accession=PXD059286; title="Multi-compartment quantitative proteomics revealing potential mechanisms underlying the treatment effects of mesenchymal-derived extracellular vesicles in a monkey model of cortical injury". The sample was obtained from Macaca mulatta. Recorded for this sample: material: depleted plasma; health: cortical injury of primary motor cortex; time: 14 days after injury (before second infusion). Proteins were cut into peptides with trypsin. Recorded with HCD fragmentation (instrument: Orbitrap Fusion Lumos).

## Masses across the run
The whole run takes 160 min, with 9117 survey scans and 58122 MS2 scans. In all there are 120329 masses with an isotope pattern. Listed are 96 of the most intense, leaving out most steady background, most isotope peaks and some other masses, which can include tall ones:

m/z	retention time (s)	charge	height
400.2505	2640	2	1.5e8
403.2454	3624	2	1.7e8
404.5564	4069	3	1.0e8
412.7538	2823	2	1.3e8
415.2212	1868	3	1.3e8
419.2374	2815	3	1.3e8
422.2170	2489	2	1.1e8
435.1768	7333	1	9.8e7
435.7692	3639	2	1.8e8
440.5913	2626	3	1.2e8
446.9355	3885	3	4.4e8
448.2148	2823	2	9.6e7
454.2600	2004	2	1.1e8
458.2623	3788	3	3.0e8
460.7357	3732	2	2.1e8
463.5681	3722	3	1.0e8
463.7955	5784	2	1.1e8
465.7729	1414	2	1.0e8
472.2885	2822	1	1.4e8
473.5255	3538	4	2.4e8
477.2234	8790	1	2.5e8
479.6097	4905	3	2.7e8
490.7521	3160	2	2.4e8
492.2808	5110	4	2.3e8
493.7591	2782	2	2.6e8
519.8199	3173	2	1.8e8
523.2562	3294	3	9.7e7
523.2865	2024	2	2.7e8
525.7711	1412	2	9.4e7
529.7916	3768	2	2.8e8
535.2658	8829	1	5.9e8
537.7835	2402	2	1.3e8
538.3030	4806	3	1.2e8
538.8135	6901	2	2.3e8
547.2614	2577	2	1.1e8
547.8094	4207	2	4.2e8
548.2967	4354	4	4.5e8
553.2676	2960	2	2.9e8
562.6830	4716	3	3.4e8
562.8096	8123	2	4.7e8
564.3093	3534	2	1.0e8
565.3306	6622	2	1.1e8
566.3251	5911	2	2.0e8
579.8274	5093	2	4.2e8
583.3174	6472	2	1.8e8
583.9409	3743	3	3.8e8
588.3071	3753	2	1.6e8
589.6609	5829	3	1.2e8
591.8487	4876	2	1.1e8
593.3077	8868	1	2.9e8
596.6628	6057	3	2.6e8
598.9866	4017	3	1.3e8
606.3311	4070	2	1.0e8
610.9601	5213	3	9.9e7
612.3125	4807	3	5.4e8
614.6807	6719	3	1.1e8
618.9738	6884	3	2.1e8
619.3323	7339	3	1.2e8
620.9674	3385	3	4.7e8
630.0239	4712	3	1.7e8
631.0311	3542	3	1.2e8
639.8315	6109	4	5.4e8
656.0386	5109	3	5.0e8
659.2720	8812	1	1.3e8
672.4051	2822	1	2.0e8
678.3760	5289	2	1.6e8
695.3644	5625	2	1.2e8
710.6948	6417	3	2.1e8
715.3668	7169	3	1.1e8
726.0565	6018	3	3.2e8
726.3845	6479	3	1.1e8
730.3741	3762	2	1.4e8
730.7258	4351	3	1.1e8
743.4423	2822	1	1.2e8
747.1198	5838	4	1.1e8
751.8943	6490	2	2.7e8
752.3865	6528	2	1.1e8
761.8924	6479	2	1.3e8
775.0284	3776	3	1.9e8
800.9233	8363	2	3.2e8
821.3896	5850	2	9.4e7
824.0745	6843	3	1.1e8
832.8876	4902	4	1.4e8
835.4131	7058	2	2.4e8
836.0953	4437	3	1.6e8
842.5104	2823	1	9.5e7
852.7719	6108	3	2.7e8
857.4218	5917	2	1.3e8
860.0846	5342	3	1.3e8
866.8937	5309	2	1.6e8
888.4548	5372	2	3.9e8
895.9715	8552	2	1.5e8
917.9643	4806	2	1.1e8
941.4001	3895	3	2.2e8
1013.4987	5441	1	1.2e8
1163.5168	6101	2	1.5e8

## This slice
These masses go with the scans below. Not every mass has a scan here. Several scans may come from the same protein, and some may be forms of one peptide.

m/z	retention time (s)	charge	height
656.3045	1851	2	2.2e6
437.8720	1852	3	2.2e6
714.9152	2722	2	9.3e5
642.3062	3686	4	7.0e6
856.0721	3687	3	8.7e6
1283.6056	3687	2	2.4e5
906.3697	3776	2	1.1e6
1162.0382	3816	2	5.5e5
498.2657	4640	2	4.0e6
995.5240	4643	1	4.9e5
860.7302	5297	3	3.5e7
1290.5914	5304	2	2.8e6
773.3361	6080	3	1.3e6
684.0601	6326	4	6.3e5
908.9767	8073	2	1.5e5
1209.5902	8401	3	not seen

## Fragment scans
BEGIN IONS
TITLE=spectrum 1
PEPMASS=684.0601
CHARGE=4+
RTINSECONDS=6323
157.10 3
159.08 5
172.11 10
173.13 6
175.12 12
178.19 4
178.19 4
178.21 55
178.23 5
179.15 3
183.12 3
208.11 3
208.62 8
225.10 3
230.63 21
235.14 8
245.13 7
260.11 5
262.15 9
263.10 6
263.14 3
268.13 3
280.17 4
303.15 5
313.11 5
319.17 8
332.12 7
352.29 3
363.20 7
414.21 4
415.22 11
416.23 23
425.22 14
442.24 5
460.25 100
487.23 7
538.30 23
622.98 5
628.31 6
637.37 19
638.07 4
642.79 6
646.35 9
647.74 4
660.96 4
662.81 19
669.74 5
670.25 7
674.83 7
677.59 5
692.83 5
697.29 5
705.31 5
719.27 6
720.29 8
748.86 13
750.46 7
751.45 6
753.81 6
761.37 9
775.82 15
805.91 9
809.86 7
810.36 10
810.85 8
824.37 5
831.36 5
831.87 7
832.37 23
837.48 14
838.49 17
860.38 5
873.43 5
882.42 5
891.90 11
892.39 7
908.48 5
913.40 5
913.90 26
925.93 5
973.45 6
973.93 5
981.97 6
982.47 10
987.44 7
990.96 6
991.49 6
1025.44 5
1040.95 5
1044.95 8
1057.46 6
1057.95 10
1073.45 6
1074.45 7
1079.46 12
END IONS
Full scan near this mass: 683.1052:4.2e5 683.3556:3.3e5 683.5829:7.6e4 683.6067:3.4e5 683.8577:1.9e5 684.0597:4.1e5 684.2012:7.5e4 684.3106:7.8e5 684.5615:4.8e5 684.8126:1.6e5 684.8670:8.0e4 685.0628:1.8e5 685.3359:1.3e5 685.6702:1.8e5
Possible sequences: no peptide assigned

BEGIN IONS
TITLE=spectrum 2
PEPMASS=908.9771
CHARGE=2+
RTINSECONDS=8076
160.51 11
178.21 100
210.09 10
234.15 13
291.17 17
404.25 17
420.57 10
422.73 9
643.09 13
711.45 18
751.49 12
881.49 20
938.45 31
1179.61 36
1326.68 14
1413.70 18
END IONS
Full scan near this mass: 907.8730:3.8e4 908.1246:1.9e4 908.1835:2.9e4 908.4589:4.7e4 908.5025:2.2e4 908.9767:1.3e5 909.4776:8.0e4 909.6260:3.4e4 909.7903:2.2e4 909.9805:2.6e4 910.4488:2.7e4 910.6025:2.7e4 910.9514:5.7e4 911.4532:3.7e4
Possible sequences:
1. [-17.0265]-QIRGLEEELQFSLGSK | 0.90
Protein: Complement C4-B preproprotein (C4B, H9YW54)
Marked peaks:
- 234.15: y2
- 291.17: y3
- 404.25: y4
- 938.45: b8
- 1179.61: b10
- 1326.68: b11
- 1413.70: b12

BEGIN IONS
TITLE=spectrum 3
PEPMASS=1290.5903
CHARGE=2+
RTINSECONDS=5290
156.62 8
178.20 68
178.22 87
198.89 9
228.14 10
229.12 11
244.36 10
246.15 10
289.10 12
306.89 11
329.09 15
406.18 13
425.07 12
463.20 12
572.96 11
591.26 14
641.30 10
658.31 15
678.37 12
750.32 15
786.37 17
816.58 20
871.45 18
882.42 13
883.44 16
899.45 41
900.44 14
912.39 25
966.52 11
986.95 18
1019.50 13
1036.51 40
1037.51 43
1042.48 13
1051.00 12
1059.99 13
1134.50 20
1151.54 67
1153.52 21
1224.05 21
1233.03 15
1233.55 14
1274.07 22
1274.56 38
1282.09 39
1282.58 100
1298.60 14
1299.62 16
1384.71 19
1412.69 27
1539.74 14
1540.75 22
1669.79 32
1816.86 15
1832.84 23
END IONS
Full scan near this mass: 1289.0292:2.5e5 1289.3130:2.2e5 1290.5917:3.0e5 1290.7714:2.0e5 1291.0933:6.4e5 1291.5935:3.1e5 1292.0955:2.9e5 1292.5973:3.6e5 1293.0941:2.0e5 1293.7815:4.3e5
Possible sequences:
1. QRAAC[+57.0215]AQLHDFLQEYGTQGC[+57.0215]QV | 0.98
Protein: Complement C4-B preproprotein (C4B, H9YW54)
Marked peaks:
- 246.15: y2
- 406.18: y3
- 463.20: y4
- 591.26: y5
- 912.39: y8
- 1282.58: y11
- 658.31: b6
- 786.37: b7
- 899.45: b8
- 1036.51: b9
- 1151.54: b10
- 1298.60: b11
- 1539.74: b13
- 228.14: y2-H2O
- 229.12: y2-NH3
- 882.42: b8-NH3
- 986.95: b17-NH3²⁺
- 871.45: a8
- 1282.09: prec-NH3²⁺
- 289.10: int. C[+57.0215]Q
- 1037.51: b9 M+1
- 1540.75: b13 M+1

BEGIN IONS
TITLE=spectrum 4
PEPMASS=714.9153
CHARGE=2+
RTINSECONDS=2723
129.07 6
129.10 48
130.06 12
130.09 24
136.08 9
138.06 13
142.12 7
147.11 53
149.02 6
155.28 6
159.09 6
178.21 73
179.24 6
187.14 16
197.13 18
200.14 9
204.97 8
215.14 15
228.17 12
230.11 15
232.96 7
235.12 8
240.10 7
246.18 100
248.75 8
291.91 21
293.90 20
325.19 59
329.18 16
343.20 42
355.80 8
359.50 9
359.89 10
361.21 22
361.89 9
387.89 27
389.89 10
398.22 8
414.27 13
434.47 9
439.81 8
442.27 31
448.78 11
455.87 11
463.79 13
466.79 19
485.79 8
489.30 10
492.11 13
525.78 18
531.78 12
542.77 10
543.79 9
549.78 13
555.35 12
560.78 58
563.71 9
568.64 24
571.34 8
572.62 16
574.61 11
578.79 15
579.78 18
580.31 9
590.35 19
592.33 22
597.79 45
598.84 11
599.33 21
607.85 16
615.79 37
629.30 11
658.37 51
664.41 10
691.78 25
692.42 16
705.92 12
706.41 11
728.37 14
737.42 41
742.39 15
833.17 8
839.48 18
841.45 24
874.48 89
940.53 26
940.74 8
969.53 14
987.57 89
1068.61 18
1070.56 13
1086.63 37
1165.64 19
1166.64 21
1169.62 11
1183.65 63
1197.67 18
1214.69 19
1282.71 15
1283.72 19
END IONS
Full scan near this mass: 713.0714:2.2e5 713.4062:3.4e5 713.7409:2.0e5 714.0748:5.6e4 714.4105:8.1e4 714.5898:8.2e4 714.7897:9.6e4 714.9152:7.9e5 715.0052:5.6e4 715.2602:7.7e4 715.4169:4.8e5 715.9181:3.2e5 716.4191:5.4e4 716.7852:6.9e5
Possible sequences:
1. ITQVLHFTKDVK | 0.99
Protein: Complement C4-B preproprotein (C4B, H9YW54)
Marked peaks:
- 147.11: y1
- 246.18: y2
- 361.21: y3
- 489.30: y4
- 590.35: y5
- 737.42: y6
- 874.48: y7
- 987.57: y8
- 1086.63: y9
- 1214.69: y10
- 607.85: y10²⁺
- 658.37: y11²⁺
- 215.14: b2
- 343.20: b3
- 442.27: b4
- 555.35: b5
- 692.42: b6
- 839.48: b7
- 940.53: b8
- 1068.61: b9
- 1183.65: b10
- 592.33: b10²⁺
- 1282.71: b11
- 129.10: y1-H2O
- 130.09: y1-NH3
- 228.17: y2-H2O
- 1197.67: y10-NH3
- 598.84: y10-H2O²⁺
- 599.33: y10-NH3²⁺
- 197.13: b2-H2O
- 325.19: b3-H2O
- 1165.64: b10-H2O
- 1166.64: b10-NH3
- 187.14: a2
- 414.27: a4
- 664.41: a6
- 705.92: prec-H2O²⁺
- 706.41: prec-NH3²⁺
- 230.11: int. TQ
- 329.18: int. TQV
- 398.22: int. LHF
- 1283.72: b11 M+1

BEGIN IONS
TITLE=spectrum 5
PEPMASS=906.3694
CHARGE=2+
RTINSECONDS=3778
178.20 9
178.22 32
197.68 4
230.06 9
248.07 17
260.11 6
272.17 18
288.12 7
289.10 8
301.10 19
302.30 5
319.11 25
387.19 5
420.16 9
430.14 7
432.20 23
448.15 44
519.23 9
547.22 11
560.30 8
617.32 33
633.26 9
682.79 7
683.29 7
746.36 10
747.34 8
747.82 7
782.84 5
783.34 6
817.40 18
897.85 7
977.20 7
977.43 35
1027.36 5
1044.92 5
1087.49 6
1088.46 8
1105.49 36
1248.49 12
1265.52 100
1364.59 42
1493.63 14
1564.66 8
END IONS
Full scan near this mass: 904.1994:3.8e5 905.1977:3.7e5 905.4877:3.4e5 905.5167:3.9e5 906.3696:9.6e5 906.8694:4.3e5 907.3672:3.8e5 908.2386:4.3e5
Possible sequences:
1. C[+57.0215]SAEVC[+57.0215]QC[+57.0215]AEGKC[+57.0215]PR | 0.99
Protein: Complement C4-B preproprotein (C4B, H9YW54)
Marked peaks:
- 272.17: y2
- 432.20: y3
- 560.30: y4
- 617.32: y5
- 746.36: y6
- 817.40: y7
- 977.43: y8
- 1105.49: y9
- 1265.52: y10
- 633.26: y10²⁺
- 1364.59: y11
- 1493.63: y12
- 1564.66: y13
- 782.84: y13²⁺
- 248.07: b2
- 319.11: b3
- 448.15: b4
- 547.22: b5
- 1087.49: y9-H2O
- 1088.46: y9-NH3
- 1248.49: y10-NH3
- 230.06: b2-H2O
- 301.10: b3-H2O
- 430.14: b4-H2O
- 420.16: a4
- 519.23: a5
- 897.85: prec-NH3²⁺
- 260.11: int. VC[+57.0215]
- 288.12: int. SAE
- 289.10: int. C[+57.0215]Q
- 387.19: int. SAEV
- 783.34: y13²⁺ M+1

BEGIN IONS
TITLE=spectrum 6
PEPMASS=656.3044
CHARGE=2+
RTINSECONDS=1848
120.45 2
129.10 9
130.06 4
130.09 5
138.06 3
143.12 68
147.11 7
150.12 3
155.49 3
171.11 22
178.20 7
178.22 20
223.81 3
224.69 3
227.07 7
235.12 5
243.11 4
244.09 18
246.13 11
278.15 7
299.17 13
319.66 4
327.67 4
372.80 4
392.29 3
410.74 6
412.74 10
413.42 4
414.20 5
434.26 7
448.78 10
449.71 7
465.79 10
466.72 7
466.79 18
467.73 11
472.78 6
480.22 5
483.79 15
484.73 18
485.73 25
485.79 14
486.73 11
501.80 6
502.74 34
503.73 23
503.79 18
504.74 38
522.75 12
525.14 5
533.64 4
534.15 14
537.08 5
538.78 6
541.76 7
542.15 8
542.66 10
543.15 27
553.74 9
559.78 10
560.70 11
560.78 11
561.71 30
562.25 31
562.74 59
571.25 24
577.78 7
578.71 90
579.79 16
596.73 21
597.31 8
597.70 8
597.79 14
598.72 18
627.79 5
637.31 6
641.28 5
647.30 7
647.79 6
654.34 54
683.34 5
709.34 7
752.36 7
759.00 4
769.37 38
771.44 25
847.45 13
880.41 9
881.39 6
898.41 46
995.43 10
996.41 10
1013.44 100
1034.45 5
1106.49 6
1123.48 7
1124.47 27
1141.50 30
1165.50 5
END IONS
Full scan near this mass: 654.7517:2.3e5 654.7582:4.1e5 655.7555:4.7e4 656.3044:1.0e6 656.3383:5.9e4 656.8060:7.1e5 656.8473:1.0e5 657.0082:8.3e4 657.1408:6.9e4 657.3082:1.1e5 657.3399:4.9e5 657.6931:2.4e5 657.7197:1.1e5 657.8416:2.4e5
Possible sequences:
1. GLQDEDGYRMK | 0.99
Protein: Complement C4-B preproprotein (C4B, H9YW54)
Marked peaks:
- 147.11: y1
- 278.15: y2
- 434.26: y3
- 597.31: y4
- 654.34: y5
- 327.67: y5²⁺
- 769.37: y6
- 898.41: y7
- 449.71: y7²⁺
- 1013.44: y8
- 1141.50: y9
- 571.25: y9²⁺
- 627.79: y10²⁺
- 171.11: b2
- 299.17: b3
- 414.20: b4
- 1034.45: b9
- 1165.50: b10
- 129.10: y1-H2O
- 130.09: y1-NH3
- 637.31: y5-NH3
- 880.41: y7-H2O
- 881.39: y7-NH3
- 995.43: y8-H2O
- 996.41: y8-NH3
- 1123.48: y9-H2O
- 1124.47: y9-NH3
- 562.25: y9-H2O²⁺
- 562.74: y9-NH3²⁺
- 143.12: a2
- 647.30: prec-H2O²⁺
- 647.79: prec-NH3²⁺
- 244.09: int. QD

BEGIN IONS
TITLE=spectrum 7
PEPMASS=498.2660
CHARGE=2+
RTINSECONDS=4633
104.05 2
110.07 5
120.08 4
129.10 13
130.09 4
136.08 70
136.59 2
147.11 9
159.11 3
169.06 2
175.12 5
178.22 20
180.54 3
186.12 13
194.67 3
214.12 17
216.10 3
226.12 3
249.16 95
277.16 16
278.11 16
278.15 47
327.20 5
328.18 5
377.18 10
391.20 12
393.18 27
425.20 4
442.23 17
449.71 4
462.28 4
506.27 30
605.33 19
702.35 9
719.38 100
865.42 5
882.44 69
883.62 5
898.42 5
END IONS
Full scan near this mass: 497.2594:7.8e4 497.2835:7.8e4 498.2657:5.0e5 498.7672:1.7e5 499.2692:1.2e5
Possible sequences:
1. IYNVLDMK | 0.99
Protein: Complement C4-B preproprotein (C4B, H9YW54)
Marked peaks:
- 147.11: y1
- 278.15: y2
- 393.18: y3
- 506.27: y4
- 605.33: y5
- 719.38: y6
- 882.44: y7
- 277.16: b2
- 391.20: b3
- 129.10: y1-H2O
- 130.09: y1-NH3
- 702.35: y6-NH3
- 249.16: a2
- 186.12: int. NV-CO
- 214.12: int. NV
- 278.11: int. YN
- 327.20: int. NVL
- 377.18: int. YNV
- 442.23: int. NVLD
- 104.05: M immonium
- 136.08: Y immonium

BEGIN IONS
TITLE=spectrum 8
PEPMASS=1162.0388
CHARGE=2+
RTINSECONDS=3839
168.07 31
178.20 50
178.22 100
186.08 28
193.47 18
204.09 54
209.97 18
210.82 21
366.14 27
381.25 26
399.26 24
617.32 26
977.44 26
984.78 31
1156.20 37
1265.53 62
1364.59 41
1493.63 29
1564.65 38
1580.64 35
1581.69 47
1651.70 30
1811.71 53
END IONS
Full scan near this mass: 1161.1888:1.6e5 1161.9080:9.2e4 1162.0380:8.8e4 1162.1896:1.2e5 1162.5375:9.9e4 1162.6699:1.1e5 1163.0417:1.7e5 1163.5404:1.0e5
Compared with scan 5, the neutral mass is about 511.34 Da heavier. Shared peaks include that scan's y5, y8, y10, y11, y12 and y13.
Possible sequences:
1. LLATLC[+57.0215]SAEVC[+57.0215]QC[+57.0215]AEGKC[+57.0215]PR | 0.90
Protein: Complement C4-B preproprotein (C4B, H9YW54)
Marked peaks:
- 617.32: y5
- 977.44: y8
- 1265.53: y10
- 1364.59: y11
- 1493.63: y12
- 1564.65: y13
- 1651.70: y14
- 1811.71: y15
- 399.26: b4
- 381.25: b4-H2O

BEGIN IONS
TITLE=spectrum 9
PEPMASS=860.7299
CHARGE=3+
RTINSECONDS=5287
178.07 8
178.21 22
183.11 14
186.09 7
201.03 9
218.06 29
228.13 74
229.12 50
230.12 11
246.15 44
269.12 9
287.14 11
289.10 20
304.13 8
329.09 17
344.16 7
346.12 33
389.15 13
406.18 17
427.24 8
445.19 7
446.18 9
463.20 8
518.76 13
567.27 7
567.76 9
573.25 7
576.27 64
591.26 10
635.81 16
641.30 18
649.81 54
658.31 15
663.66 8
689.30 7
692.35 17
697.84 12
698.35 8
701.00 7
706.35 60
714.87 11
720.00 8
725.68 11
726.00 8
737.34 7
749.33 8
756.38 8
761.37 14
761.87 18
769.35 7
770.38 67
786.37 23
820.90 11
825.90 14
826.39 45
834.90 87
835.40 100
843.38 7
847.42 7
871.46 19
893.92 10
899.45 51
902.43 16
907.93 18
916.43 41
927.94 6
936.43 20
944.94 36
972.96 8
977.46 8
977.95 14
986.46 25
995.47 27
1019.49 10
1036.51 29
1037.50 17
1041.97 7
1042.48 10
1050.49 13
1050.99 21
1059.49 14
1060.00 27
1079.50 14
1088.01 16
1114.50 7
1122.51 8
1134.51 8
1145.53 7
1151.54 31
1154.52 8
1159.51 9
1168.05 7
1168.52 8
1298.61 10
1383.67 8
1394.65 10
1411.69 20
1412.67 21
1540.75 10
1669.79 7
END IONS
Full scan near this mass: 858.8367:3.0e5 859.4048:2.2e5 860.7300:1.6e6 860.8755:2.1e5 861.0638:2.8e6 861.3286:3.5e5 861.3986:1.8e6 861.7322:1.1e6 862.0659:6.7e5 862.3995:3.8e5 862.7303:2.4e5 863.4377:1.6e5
The same neutral mass as scan 3, at another charge and at about the same time. Shared peaks include scan 3's b8, b9, b10, b11, y2, y3, y4 and y5.
Possible sequences:
1. QRAAC[+57.0215]AQLHDFLQEYGTQGC[+57.0215]QV | 0.99
Protein: Complement C4-B preproprotein (C4B, H9YW54)
Marked peaks:
- 246.15: y2
- 406.18: y3
- 463.20: y4
- 591.26: y5
- 749.33: y7
- 427.24: b4
- 658.31: b6
- 786.37: b7
- 899.45: b8
- 1036.51: b9
- 518.76: b9²⁺
- 1151.54: b10
- 576.27: b10²⁺
- 1298.61: b11
- 649.81: b11²⁺
- 1411.69: b12
- 706.35: b12²⁺
- 770.38: b13²⁺
- 834.90: b14²⁺
- 916.43: b15²⁺
- 944.94: b16²⁺
- 995.47: b17²⁺
- 1059.49: b18²⁺
- 1088.01: b19²⁺
- 228.13: y2-H2O
- 229.12: y2-NH3
- 389.15: y3-NH3
- 445.19: y4-H2O
- 769.35: b7-NH3
- 1019.49: b9-NH3
- 1134.51: b10-NH3
- 567.27: b10-H2O²⁺
- 567.76: b10-NH3²⁺
- 641.30: b11-NH3²⁺
- 697.84: b12-NH3²⁺
- 761.37: b13-H2O²⁺
- 761.87: b13-NH3²⁺
- 825.90: b14-H2O²⁺
- 826.39: b14-NH3²⁺
- 907.93: b15-NH3²⁺
- 936.43: b16-NH3²⁺
- 986.46: b17-H2O²⁺
- 1050.49: b18-H2O²⁺
- 1050.99: b18-NH3²⁺
- 1079.50: b19-NH3²⁺
- 1159.51: b20-NH3²⁺
- 871.46: a8
- 186.09: int. QG
- 218.06: int. GC[+57.0215]
- 230.12: int. TQ
- 269.12: int. GTQ-H2O
- 287.14: int. GTQ
- 289.10: int. C[+57.0215]Q
- 344.16: int. GTQG
- 346.12: int. QGC[+57.0215]
- 835.40: b14²⁺ M+1
- 1060.00: b18²⁺ M+1

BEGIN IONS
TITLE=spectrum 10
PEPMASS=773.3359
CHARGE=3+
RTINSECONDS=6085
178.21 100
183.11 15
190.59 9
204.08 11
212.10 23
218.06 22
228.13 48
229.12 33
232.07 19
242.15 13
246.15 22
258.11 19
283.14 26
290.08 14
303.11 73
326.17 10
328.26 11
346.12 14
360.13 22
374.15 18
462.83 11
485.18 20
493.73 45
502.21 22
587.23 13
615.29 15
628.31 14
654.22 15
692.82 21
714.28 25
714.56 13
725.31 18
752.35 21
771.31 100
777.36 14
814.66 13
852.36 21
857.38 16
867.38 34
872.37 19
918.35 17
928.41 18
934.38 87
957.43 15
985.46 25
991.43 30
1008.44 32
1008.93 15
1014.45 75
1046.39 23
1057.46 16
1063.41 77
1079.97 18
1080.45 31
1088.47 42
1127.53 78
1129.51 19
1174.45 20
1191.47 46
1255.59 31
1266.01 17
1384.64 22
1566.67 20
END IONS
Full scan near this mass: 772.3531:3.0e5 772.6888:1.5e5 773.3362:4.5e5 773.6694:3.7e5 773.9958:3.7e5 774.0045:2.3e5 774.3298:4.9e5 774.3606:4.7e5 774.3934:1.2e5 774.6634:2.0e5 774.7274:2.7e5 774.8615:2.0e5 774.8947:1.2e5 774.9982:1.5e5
Possible sequences: not identified

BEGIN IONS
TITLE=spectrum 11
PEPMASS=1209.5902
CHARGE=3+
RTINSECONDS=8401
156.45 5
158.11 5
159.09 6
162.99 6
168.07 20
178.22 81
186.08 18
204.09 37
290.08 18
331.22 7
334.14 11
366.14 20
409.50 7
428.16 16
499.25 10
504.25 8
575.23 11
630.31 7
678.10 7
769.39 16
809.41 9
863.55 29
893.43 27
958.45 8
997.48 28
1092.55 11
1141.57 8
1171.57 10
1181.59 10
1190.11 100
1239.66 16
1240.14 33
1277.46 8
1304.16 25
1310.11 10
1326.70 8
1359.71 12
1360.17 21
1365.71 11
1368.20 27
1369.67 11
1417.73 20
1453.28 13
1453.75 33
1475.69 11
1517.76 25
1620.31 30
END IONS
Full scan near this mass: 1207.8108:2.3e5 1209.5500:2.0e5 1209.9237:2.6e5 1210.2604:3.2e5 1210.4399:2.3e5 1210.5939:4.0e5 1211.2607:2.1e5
Possible sequences:
1. EC[+57.0215]VGFEAVQEVPVGLVQPASAALYDYYNPERR | 0.90
Protein: Complement C4-B preproprotein (C4B, H9YW54)
Marked peaks:
- 331.22: y2
- 997.48: y7
- 499.25: y7²⁺
- 893.43: y15²⁺
- 1141.57: y20²⁺
- 1190.11: y21²⁺
- 1239.66: y22²⁺
- 1304.16: y23²⁺
- 1368.20: y24²⁺
- 1417.73: y25²⁺
- 1517.76: y27²⁺
- 290.08: b2
- 1181.59: y21-NH3²⁺
- 428.16: b4-H2O
- 575.23: b5-H2O
- 334.14: int. GFE

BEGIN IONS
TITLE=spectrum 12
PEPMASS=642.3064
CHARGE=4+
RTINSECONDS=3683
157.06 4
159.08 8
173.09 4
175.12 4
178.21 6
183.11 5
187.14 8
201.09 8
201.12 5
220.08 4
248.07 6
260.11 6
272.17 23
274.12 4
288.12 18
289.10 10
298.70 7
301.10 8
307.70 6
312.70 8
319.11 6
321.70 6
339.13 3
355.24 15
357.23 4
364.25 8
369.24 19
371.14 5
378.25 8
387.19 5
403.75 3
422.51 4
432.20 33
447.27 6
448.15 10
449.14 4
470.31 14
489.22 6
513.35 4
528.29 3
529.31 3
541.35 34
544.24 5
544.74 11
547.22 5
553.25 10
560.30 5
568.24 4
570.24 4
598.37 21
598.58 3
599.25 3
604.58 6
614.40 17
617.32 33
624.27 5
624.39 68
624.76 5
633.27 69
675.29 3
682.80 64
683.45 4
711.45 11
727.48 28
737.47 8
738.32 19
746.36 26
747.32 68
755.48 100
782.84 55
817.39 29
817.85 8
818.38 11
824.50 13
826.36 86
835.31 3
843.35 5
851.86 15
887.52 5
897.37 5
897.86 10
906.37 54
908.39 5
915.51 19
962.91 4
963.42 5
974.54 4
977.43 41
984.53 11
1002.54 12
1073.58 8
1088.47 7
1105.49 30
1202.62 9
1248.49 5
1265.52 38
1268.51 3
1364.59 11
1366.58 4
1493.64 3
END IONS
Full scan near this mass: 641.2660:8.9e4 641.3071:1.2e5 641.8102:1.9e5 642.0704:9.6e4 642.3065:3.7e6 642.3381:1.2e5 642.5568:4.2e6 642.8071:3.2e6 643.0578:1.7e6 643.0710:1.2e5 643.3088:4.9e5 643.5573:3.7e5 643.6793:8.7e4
Compared with scan 8, this peptide measures about 243.13 Da heavier. Shared peaks include that scan's y5, y8, y10, y11 and y12.
Possible sequences:
1. SRLLATLC[+57.0215]SAEVC[+57.0215]QC[+57.0215]AEGKC[+57.0215]PR | 0.99
Protein: Complement C4-B preproprotein (C4B, H9YW54)
Marked peaks:
- 175.12: y1
- 272.17: y2
- 432.20: y3
- 560.30: y4
- 617.32: y5
- 746.36: y6
- 977.43: y8
- 489.22: y8²⁺
- 1105.49: y9
- 553.25: y9²⁺
- 1265.52: y10
- 633.27: y10²⁺
- 422.51: y10³⁺
- 1364.59: y11
- 682.80: y11²⁺
- 1493.64: y12
- 747.32: y12²⁺
- 782.84: y13²⁺
- 826.36: y14²⁺
- 906.37: y15²⁺
- 604.58: y15³⁺
- 962.91: y16²⁺
- 357.23: b3
- 470.31: b4
- 541.35: b5
- 321.70: b6²⁺
- 755.48: b7
- 378.25: b7²⁺
- 915.51: b8
- 1002.54: b9
- 1073.58: b10
- 1202.62: b11
- 1088.47: y9-NH3
- 544.24: y9-H2O²⁺
- 544.74: y9-NH3²⁺
- 1248.49: y10-NH3
- 624.27: y10-H2O²⁺
- 624.76: y10-NH3²⁺
- 738.32: y12-H2O²⁺
- 897.37: y15-H2O²⁺
- 897.86: y15-NH3²⁺
- 624.39: b6-H2O
- 312.70: b6-H2O²⁺
- 737.47: b7-H2O
- 369.24: b7-H2O²⁺
- 984.53: b9-H2O
- 528.29: b10-H2O²⁺
- 513.35: a5
- 727.48: a7
- 887.52: a8
- 159.08: int. SA
- 173.09: int. AT
- 201.09: int. AE
- 220.08: int. C[+57.0215]S-CO
- 248.07: int. C[+57.0215]S
- 260.11: int. VC[+57.0215]
- 274.12: int. LC[+57.0215]
- 288.12: int. SAE
- 289.10: int. C[+57.0215]Q
- 301.10: int. C[+57.0215]SA-H2O
- 319.11: int. C[+57.0215]SA
- 387.19: int. SAEV
- 448.15: int. C[+57.0215]SAE
- 963.42: y16²⁺ M+1

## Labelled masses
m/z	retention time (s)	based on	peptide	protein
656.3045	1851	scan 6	GLQDEDGYRMK	C4B
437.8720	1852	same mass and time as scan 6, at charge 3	GLQDEDGYRMK	C4B
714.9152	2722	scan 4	ITQVLHFTKDVK	C4B
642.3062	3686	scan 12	SRLLATLC[+57.0215]SAEVC[+57.0215]QC[+57.0215]AEGKC[+57.0215]PR	C4B
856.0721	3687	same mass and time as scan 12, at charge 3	SRLLATLC[+57.0215]SAEVC[+57.0215]QC[+57.0215]AEGKC[+57.0215]PR	C4B
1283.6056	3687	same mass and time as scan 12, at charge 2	SRLLATLC[+57.0215]SAEVC[+57.0215]QC[+57.0215]AEGKC[+57.0215]PR	C4B
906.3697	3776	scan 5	C[+57.0215]SAEVC[+57.0215]QC[+57.0215]AEGKC[+57.0215]PR	C4B
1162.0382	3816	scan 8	LLATLC[+57.0215]SAEVC[+57.0215]QC[+57.0215]AEGKC[+57.0215]PR	C4B
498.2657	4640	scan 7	IYNVLDMK	C4B
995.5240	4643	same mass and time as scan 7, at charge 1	IYNVLDMK	C4B
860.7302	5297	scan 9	QRAAC[+57.0215]AQLHDFLQEYGTQGC[+57.0215]QV	C4B
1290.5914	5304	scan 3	QRAAC[+57.0215]AQLHDFLQEYGTQGC[+57.0215]QV	C4B
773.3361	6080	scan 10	unknown	-
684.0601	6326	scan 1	unknown	-
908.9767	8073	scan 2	[-17.0265]-QIRGLEEELQFSLGSK	C4B
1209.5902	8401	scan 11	EC[+57.0215]VGFEAVQEVPVGLVQPASAALYDYYNPERR	C4B

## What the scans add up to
- Scans 2, 3, 4, 5, 6, 7, 8, 9, 11 and 12: 9 peptides of Complement C4-B preproprotein (C4B, H9YW54). These scans cover residues 1350-1365, 1383-1390, 1534-1565, 1576-1597, 1605-1615, 1647-1658 and 1723-1744 of its 1744 residues.